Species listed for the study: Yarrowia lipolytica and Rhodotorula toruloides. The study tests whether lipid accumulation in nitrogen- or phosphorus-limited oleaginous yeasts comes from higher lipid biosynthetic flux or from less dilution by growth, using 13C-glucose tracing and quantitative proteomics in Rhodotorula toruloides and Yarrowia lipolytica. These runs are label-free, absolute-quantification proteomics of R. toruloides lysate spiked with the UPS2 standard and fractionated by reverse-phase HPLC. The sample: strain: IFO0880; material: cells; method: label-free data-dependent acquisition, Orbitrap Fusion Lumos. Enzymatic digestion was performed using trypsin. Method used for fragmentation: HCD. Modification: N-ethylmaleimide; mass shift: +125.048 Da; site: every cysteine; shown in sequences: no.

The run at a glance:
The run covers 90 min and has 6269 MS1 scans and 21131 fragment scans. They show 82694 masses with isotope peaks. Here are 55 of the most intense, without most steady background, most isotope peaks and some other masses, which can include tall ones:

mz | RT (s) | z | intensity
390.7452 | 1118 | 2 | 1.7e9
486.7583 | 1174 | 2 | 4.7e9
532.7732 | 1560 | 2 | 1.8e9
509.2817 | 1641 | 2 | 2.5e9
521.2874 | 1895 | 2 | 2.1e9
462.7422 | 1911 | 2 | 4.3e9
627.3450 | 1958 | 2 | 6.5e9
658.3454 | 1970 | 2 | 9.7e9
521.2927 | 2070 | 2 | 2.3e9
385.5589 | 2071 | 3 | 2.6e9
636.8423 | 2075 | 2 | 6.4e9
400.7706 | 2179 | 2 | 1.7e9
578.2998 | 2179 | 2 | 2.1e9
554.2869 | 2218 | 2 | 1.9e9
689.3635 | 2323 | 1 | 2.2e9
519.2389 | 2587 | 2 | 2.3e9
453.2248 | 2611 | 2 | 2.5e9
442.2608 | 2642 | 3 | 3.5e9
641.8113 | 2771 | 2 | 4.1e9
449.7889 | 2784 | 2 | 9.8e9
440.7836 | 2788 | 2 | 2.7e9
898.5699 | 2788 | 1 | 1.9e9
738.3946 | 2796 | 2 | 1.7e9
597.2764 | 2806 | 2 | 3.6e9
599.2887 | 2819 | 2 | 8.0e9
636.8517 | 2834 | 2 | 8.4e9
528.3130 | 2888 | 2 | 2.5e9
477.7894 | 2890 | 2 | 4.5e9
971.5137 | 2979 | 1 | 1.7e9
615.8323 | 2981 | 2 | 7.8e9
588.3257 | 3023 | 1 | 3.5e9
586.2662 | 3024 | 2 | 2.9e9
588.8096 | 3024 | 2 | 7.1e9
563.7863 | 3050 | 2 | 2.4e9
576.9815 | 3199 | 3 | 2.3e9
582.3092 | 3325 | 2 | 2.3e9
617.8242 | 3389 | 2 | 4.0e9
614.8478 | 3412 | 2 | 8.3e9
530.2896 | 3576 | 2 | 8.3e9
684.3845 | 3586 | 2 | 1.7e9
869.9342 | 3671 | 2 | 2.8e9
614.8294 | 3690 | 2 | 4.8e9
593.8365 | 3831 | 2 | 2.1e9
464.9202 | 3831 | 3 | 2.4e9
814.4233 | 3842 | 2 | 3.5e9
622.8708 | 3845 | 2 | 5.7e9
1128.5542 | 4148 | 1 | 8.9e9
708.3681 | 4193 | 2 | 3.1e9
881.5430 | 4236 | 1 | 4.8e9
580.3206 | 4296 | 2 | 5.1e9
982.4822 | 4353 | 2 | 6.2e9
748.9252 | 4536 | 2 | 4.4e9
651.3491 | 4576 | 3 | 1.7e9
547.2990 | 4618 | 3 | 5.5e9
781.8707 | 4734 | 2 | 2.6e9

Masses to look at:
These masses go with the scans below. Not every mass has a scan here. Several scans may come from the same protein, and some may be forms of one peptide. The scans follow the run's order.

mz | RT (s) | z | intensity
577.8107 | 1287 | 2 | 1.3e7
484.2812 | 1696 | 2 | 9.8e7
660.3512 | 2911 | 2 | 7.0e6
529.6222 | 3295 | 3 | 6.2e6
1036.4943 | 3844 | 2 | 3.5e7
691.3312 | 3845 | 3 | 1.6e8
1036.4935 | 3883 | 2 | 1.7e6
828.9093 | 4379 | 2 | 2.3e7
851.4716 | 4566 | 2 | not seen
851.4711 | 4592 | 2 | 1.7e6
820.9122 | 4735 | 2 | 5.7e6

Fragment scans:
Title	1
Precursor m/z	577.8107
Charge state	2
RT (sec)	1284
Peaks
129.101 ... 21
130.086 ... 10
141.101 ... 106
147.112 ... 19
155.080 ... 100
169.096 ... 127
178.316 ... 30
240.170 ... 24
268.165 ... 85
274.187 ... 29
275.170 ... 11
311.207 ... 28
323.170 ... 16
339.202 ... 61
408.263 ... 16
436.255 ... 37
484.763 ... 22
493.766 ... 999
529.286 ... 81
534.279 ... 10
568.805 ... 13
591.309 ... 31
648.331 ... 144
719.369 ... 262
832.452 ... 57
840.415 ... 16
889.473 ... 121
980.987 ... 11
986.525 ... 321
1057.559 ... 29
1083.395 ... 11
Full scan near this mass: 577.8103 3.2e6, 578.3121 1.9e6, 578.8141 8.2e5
Assigned peaks:
147.112: y1 +K
275.170: y2 +Q
591.309: y6
648.331: y7 +G
719.369: y8 +A
832.452: y9 +I
889.473: y10 +G
986.525: y11 +P
493.766: y11++
1057.559: y12 +A
529.286: y12++
169.096: b2 +PA
323.170: b4 +PG
436.255: b5 +I
129.101: y1-H2O
130.086: y1-NH3
484.763: y11-H2O++
141.101: a2
408.263: a5
568.805: precursor-H2O++
155.080: internal PG
268.165: internal PGI
339.202: internal APGI
Ranked matches:
* PAPGIAGGTSAQK	0.99

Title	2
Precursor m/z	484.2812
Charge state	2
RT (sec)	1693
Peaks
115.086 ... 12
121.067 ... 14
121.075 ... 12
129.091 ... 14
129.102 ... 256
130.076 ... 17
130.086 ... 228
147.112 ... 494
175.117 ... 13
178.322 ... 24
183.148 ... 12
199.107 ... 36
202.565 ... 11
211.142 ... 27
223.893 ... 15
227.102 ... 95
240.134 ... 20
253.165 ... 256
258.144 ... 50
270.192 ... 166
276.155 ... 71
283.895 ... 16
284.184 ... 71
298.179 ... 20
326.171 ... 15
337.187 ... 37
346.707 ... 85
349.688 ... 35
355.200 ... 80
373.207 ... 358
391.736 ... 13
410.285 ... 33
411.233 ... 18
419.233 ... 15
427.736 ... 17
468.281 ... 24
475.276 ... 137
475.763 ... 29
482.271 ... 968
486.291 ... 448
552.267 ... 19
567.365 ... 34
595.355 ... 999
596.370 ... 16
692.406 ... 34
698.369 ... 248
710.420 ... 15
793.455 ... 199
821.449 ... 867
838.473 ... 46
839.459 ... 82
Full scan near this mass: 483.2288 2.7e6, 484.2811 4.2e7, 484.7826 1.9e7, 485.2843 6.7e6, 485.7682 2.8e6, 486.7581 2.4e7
Assigned peaks:
147.112: y1 +K
276.155: y2 +E
373.207: y3 +P
486.291: y4 +L
698.369: y6 +PD
349.688: y6++
427.736: y7++ +R
270.192: b2 +LR
482.271: b4 +PD
595.355: b5 +L
298.179: b5++
692.406: b6 +P
346.707: b6++
821.449: b7 +E
129.102: y1-H2O
130.086: y1-NH3
258.144: y2-H2O
355.200: y3-H2O
468.281: y4-H2O
253.165: b2-NH3
793.455: a7
475.276: precursor-H2O++
475.763: precursor-NH3++
183.148: internal LP-CO
199.107: internal PE-CO
211.142: internal LP
227.102: internal PE
326.171: internal PDL
552.267: internal PDLPE
Ranked matches:
* LRPDLPEK	0.99

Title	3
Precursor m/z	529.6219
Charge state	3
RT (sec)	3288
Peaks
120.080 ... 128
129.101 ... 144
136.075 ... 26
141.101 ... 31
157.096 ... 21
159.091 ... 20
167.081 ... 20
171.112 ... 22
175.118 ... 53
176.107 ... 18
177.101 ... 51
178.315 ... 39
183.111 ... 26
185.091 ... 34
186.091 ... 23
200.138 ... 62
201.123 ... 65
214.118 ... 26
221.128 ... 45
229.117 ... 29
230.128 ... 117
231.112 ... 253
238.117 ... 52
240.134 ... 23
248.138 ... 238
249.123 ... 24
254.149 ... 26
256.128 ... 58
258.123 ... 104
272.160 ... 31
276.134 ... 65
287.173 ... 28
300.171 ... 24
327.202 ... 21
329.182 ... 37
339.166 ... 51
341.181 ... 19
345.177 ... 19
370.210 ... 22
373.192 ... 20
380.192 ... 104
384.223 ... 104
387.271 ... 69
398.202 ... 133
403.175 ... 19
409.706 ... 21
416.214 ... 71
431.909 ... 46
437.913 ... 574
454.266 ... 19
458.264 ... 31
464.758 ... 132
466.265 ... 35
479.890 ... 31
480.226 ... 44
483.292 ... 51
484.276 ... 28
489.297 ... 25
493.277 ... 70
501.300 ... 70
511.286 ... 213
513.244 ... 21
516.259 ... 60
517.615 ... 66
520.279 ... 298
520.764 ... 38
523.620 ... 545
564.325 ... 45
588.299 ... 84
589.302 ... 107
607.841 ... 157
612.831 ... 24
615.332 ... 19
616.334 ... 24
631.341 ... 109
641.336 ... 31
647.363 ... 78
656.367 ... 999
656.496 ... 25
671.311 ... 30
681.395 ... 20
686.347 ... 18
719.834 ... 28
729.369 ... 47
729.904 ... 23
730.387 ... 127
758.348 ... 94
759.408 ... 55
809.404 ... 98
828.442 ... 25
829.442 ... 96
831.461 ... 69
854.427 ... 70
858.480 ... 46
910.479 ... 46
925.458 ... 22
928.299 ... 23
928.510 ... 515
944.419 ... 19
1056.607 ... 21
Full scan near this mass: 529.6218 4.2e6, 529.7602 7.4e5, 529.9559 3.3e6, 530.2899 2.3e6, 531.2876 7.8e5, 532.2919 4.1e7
Assigned peaks:
175.118: y1 +R
387.271: y3 +LV
631.341: y5 +ED
831.461: y7 +TV
928.510: y8 +P
464.758: y8++
1056.607: y9 +K
564.325: y10++ +A
607.841: y11++ +S
656.367: y12++ +P
437.913: y12+++
729.904: y13++ +F
276.134: b2 +QF
373.192: b3 +P
647.363: y12-H2O++
258.123: b2-H2O
513.244: b5-H2O
641.336: b6-H2O
248.138: a2
523.620: precursor-H2O+++
157.096: internal PS-CO
167.081: internal PS-H2O
183.111: internal TV-H2O
185.091: internal PS
200.138: internal AK
201.123: internal TV
229.117: internal VE
238.117: internal PSA-H2O
256.128: internal PSA
287.173: internal SAK
327.202: internal KPT
384.223: internal PSAK
120.080: imm. F
Ranked matches:
* QFPSAKPTVEDLVR	0.99

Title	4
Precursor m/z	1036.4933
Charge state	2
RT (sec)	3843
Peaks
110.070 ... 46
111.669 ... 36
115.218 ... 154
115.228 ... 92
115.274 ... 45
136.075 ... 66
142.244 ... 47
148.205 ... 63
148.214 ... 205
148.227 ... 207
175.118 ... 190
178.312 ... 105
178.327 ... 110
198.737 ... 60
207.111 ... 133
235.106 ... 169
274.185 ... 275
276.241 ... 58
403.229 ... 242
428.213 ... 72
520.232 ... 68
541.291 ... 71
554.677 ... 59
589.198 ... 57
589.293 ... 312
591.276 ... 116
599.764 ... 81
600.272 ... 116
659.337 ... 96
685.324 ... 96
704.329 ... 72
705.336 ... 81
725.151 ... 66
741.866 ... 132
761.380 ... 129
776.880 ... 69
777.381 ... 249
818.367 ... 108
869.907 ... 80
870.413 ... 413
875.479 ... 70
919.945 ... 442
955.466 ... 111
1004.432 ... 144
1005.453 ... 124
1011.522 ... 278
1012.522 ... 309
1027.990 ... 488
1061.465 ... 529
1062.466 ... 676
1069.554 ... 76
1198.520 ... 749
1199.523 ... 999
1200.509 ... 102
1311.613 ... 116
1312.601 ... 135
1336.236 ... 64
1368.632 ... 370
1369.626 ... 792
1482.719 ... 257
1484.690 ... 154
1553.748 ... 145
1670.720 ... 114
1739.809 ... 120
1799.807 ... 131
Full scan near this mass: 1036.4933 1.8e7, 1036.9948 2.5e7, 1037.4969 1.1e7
Assigned peaks:
175.118: y1 +R
274.185: y2 +V
403.229: y3 +E
589.293: y5 +AD
704.329: y6 +D
818.367: y7 +N
1004.432: y8 +W
1061.465: y9 +G
1198.520: y10 +H
599.764: y10++
1311.613: y11 +I
1368.632: y12 +G
776.880: y14++ +AL
869.907: y16++ +GE
235.106: b2 +YA
520.232: b5 +VGE
591.276: b6 +A
761.380: b8 +LG
1011.522: b10 +IH
207.111: a2
1027.990: precursor-NH3++
110.070: imm. H
136.075: imm. Y
600.272: y10++ isotope
1012.522: b10 isotope
1062.466: y9 isotope
1199.523: y10 isotope
Ranked matches:
* YAVGEALGIHGWNDADEVR	0.99

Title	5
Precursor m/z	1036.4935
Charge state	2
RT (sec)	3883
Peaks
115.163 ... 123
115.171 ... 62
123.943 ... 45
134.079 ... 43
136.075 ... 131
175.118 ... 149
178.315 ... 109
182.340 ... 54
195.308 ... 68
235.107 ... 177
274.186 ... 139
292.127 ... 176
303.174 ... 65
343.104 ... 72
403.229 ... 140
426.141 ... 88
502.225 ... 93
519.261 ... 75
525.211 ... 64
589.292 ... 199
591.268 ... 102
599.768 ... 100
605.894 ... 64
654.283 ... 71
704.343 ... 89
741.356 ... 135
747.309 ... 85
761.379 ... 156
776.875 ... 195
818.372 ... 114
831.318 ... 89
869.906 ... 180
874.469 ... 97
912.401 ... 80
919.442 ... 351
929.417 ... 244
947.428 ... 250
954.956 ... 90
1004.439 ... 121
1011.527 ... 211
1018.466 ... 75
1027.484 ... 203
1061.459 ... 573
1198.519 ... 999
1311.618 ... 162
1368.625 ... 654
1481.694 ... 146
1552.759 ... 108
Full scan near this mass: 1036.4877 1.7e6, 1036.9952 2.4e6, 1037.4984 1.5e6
Same precursor as scan 4. The peaks in common include that scan's y5, y8, y9, y10, y10++, y12, y14++ and y16++.
Assigned peaks:
175.118: y1 +R
274.186: y2 +V
403.229: y3 +E
589.292: y5 +AD
1004.439: y8 +WND
1061.459: y9 +G
1198.519: y10 +H
599.768: y10++
1368.625: y12 +GI
1481.694: y13 +L
741.356: y13++
1552.759: y14 +A
776.875: y14++
869.906: y16++ +GE
919.442: y17++ +V
954.956: y18++ +A
235.107: b2 +YA
761.379: b8
874.469: b9 +I
1011.527: b10 +H
502.225: b5-H2O
1027.484: precursor-H2O++
136.075: imm. Y
Ranked matches:
* YAVGEALGIHGWNDADEVR	0.99

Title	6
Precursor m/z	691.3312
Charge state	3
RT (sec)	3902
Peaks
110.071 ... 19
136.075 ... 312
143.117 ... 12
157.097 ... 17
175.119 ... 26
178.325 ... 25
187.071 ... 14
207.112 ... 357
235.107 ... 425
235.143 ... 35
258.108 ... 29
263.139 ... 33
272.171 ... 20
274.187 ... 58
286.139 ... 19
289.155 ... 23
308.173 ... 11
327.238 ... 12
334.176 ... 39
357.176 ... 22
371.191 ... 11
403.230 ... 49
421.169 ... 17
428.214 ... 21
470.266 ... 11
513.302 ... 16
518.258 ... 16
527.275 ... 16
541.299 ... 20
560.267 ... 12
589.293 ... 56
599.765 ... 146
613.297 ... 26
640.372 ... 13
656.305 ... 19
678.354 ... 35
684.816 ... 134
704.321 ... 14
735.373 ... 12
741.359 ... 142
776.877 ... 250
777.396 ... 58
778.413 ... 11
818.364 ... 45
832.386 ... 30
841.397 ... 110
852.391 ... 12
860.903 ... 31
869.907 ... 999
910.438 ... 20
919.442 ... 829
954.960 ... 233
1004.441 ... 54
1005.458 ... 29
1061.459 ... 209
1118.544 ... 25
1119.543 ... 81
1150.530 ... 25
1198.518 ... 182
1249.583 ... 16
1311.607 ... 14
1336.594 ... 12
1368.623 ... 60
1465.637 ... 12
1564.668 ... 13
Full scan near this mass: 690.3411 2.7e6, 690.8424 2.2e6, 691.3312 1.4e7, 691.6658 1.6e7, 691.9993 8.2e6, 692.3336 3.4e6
The same neutral mass as scan 4, in a different charge state. Recurring here: that scan's y8, y9, y10, y10++, y11, y12, y14++ and y16++.
Assigned peaks:
175.119: y1 +R
274.187: y2 +V
403.230: y3 +E
518.258: y4 +D
589.293: y5 +A
704.321: y6 +D
818.364: y7 +N
1004.441: y8 +W
1061.459: y9 +G
1198.518: y10 +H
599.765: y10++
1311.607: y11 +I
656.305: y11++
1368.623: y12 +G
684.816: y12++
741.359: y13++ +L
776.877: y14++ +A
841.397: y15++ +E
869.907: y16++ +G
919.442: y17++ +V
613.297: y17+++
954.960: y18++ +A
235.107: b2 +YA
334.176: b3 +V
832.386: y15-H2O++
860.903: y16-H2O++
910.438: y17-H2O++
207.112: a2
157.097: internal VG
187.071: internal GE
258.108: internal GEA
286.139: internal VGE
308.173: internal GIH
357.176: internal AVGE
371.191: internal GEAL
110.071: imm. H
136.075: imm. Y
Ranked matches:
* YAVGEALGIHGWNDADEVR	0.99

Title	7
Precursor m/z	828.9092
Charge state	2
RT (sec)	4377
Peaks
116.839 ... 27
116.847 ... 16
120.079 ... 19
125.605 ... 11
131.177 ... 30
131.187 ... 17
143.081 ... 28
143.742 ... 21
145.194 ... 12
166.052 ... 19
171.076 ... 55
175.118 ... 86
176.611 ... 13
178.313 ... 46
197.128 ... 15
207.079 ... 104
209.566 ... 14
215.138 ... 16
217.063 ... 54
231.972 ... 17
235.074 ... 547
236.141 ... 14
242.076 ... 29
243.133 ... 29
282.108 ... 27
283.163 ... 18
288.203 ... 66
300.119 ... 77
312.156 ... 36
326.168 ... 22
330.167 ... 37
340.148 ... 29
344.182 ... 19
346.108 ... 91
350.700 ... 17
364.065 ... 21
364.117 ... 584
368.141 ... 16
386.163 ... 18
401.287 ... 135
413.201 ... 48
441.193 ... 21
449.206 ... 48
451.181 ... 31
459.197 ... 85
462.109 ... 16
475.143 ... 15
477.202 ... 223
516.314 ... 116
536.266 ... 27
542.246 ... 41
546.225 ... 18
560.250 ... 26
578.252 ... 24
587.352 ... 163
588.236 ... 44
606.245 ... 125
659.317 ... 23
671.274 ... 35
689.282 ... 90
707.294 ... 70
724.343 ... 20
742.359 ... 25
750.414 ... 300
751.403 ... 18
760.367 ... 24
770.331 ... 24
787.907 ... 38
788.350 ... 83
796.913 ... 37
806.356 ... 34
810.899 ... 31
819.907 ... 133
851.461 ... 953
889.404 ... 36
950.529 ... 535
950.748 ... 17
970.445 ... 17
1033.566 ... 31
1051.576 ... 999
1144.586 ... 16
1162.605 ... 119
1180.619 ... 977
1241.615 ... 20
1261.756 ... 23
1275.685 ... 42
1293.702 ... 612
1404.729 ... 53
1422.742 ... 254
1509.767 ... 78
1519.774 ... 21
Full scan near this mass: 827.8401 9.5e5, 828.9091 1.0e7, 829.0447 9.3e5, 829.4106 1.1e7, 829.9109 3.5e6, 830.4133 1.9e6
Assigned peaks:
175.118: y1 +R
288.203: y2 +L
401.287: y3 +I
516.314: y4 +D
587.352: y5 +A
750.414: y6 +Y
851.461: y7 +T
950.529: y8 +V
1051.576: y9 +T
1180.619: y10 +E
1293.702: y11 +L
1422.742: y12 +E
1509.767: y13 +S
235.074: b2 +M[Oxidation]S
364.117: b3 +E
477.202: b4 +L
606.245: b5 +E
707.294: b6 +T
806.356: b7 +V
1033.566: y9-H2O
1162.605: y10-H2O
1275.685: y11-H2O
1404.729: y12-H2O
171.076: b2-CH4SO
217.063: b2-H2O
300.119: b3-CH4SO
346.108: b3-H2O
413.201: b4-CH4SO
542.246: b5-CH4SO
588.236: b5-H2O
689.282: b6-H2O
742.359: b7-CH4SO
788.350: b7-H2O
889.404: b8-H2O
207.079: a2
449.206: a4
578.252: a5
796.913: precursor-CH4SO++
819.907: precursor-H2O++
215.138: internal EL-CO
243.133: internal EL
312.156: internal SEL-H2O
326.168: internal LET-H2O
330.167: internal SEL
344.182: internal LET
451.181: internal TYAD
Ranked matches:
* M[Oxidation]SELETVTYADILR	0.99

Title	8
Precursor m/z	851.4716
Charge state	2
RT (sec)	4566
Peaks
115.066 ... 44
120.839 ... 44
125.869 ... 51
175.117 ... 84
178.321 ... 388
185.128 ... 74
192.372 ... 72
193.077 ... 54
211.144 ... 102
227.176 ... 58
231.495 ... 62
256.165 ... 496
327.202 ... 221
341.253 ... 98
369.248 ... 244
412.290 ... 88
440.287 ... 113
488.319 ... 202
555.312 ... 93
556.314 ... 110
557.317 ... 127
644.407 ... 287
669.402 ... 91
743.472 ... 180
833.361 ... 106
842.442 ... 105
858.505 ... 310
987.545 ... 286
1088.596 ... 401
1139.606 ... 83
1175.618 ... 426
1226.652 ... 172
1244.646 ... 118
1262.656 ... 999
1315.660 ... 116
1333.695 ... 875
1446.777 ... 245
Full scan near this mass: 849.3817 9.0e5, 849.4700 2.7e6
Assigned peaks:
175.117: y1 +R
488.319: y4 +LTV
644.407: y6 +GV
743.472: y7 +V
858.505: y8 +D
987.545: y9 +E
1088.596: y10 +T
1175.618: y11 +S
1262.656: y12 +S
1333.695: y13 +A
1446.777: y14 +L
256.165: b3 +AAI
369.248: b4 +L
440.287: b5 +A
1244.646: y12-H2O
341.253: a4
412.290: a5
185.128: internal AI
227.176: internal IL
Ranked matches:
* AAILASSTEDVGVLTVR	0.99

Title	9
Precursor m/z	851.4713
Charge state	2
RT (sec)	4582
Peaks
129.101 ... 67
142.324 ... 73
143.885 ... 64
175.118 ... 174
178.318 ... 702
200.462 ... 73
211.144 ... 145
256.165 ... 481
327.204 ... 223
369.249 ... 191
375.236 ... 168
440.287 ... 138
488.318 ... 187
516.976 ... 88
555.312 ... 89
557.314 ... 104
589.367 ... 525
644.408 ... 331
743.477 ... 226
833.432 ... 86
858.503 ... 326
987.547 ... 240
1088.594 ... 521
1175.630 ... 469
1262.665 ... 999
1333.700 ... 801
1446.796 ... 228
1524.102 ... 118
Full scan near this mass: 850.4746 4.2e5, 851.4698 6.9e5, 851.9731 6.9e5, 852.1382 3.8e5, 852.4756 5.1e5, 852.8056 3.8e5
The same precursor as scan 8 and at about the same time. Recurring here: that scan's y7, y8, y9, y10, y11, y12, y13 and y14.
Assigned peaks:
175.118: y1 +R
375.236: y3 +TV
488.318: y4 +L
644.408: y6 +GV
743.477: y7 +V
858.503: y8 +D
987.547: y9 +E
1088.594: y10 +T
1175.630: y11 +S
1262.665: y12 +S
1333.700: y13 +A
1446.796: y14 +L
256.165: b3 +AAI
369.249: b4 +L
440.287: b5 +A
Ranked matches:
* AAILASSTEDVGVLTVR	0.99

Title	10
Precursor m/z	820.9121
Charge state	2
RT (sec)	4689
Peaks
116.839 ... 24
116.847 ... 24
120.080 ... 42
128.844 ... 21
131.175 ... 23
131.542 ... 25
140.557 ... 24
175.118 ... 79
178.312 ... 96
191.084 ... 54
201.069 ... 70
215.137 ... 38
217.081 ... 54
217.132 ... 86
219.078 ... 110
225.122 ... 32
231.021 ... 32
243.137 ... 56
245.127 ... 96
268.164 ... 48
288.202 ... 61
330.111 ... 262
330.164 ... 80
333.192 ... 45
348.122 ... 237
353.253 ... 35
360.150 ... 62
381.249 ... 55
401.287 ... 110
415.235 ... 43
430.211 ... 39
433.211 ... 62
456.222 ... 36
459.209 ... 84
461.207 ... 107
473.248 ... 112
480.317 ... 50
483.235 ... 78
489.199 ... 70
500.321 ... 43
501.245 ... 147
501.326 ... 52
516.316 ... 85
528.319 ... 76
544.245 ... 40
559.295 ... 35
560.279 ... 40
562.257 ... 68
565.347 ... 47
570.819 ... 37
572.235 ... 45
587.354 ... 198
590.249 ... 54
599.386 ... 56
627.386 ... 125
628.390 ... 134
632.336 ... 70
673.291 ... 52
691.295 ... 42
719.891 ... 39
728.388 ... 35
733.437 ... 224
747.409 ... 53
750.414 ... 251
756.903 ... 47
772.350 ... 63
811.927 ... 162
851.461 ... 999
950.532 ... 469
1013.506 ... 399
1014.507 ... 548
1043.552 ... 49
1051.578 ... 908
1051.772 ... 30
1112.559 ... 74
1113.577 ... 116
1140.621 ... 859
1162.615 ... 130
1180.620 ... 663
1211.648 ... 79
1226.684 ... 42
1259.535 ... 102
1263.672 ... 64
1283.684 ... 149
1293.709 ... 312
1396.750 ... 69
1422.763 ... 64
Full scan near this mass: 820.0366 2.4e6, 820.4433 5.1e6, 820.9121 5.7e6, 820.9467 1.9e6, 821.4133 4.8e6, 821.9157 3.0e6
Relative to scan 7, this peptide measures about 15.99 Da lighter. Recurring here: scan 7's y5, y6, y7, y8, y9, y10, y11 and y12. Shifted by that mass: scan 7's b2 to 219.078, b3 to 348.122, b4 to 461.207, b5 to 590.249, b6 to 691.295.
Assigned peaks:
175.118: y1 +R
288.202: y2 +L
401.287: y3 +I
516.316: y4 +D
587.354: y5 +A
750.414: y6 +Y
851.461: y7 +T
950.532: y8 +V
1051.578: y9 +T
1180.620: y10 +E
1293.709: y11 +L
1422.763: y12 +E
219.078: b2 +MS
348.122: b3 +E
461.207: b4 +L
590.249: b5 +E
691.295: b6 +T
1162.615: y10-H2O
201.069: b2-H2O
330.111: b3-H2O
572.235: b5-H2O
673.291: b6-H2O
772.350: b7-H2O
191.084: a2
433.211: a4
562.257: a5
217.081: internal SE
330.164: internal SEL
459.209: internal SELE
Ranked matches:
* MSELETVTYADILR	0.99

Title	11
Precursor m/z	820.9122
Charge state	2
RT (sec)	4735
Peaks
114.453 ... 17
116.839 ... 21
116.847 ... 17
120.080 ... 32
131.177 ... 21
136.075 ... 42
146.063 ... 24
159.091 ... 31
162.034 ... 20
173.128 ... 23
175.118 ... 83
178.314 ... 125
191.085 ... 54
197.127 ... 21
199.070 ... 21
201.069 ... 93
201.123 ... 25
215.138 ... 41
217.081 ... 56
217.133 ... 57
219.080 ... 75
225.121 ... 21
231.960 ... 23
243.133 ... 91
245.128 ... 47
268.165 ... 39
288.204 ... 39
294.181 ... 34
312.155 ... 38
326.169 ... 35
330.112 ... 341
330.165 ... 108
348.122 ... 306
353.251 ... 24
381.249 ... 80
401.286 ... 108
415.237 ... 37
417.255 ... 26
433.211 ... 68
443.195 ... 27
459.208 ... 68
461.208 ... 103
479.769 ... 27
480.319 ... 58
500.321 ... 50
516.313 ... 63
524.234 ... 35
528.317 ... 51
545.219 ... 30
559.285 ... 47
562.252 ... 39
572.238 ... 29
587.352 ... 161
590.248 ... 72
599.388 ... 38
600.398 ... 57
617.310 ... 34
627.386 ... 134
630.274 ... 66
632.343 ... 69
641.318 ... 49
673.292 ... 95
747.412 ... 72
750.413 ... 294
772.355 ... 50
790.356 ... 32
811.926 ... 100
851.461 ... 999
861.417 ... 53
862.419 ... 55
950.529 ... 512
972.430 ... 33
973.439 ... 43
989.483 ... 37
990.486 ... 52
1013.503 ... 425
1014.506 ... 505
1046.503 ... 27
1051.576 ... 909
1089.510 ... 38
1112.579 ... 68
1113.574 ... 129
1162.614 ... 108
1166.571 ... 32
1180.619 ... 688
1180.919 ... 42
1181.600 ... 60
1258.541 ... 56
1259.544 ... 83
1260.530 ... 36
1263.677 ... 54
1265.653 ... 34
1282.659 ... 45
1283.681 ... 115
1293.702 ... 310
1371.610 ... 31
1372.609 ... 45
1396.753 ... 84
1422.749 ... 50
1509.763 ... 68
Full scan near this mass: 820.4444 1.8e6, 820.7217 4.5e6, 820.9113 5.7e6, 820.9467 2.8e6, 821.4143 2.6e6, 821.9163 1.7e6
Same precursor as scan 10. Shared peaks include scan 10's y5, y6, y7, y8, y9, y10, y11 and y12.
Assigned peaks:
175.118: y1 +R
288.204: y2 +L
401.286: y3 +I
516.313: y4 +D
587.352: y5 +A
750.413: y6 +Y
851.461: y7 +T
950.529: y8 +V
1051.576: y9 +T
1180.619: y10 +E
1293.702: y11 +L
1422.749: y12 +E
219.080: b2 +MS
348.122: b3 +E
461.208: b4 +L
590.248: b5 +E
790.356: b7 +TV
1162.614: y10-H2O
201.069: b2-H2O
330.112: b3-H2O
443.195: b4-H2O
572.238: b5-H2O
673.292: b6-H2O
772.355: b7-H2O
191.085: a2
433.211: a4
562.252: a5
173.128: internal TV-CO
199.070: internal SE-H2O
201.123: internal TV
215.138: internal EL-CO
217.081: internal SE
225.121: internal EL-H2O
243.133: internal EL
312.155: internal SEL-H2O
330.165: internal SEL
459.208: internal SELE
136.075: imm. Y
Ranked matches:
* MSELETVTYADILR	0.99

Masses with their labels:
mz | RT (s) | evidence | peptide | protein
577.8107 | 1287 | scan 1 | PAPGIAGGTSAQK | assimilatory sulfite reductase (NADPH) (A0A2T0A0H7)
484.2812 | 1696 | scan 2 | LRPDLPEK | assimilatory sulfite reductase (NADPH) (A0A2T0A0H7)
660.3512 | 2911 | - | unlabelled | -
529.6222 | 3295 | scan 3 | QFPSAKPTVEDLVR | assimilatory sulfite reductase (NADPH) (A0A2T0A0H7)
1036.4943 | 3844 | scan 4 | YAVGEALGIHGWNDADEVR | assimilatory sulfite reductase (NADPH) (A0A2T0A0H7)
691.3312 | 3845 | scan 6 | YAVGEALGIHGWNDADEVR | assimilatory sulfite reductase (NADPH) (A0A2T0A0H7)
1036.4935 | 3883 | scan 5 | YAVGEALGIHGWNDADEVR | assimilatory sulfite reductase (NADPH) (A0A2T0A0H7)
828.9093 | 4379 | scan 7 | M[Oxidation]SELETVTYADILR | assimilatory sulfite reductase (NADPH) (A0A2T0A0H7)
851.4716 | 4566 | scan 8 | AAILASSTEDVGVLTVR | assimilatory sulfite reductase (NADPH) (A0A2T0A0H7)
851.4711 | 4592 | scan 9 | AAILASSTEDVGVLTVR | assimilatory sulfite reductase (NADPH) (A0A2T0A0H7)
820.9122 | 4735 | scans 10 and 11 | MSELETVTYADILR | assimilatory sulfite reductase (NADPH) (A0A2T0A0H7)

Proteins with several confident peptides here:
- Scans 1, 2, 3, 4, 5, 6, 7, 8, 9, 10 and 11: 6 peptides of assimilatory sulfite reductase (NADPH) (AAT19DRAFT_10374, A0A2T0A0H7). These scans cover residues 292-308, 653-665, 691-698, 733-751 and 831-858 of its 1427 residues.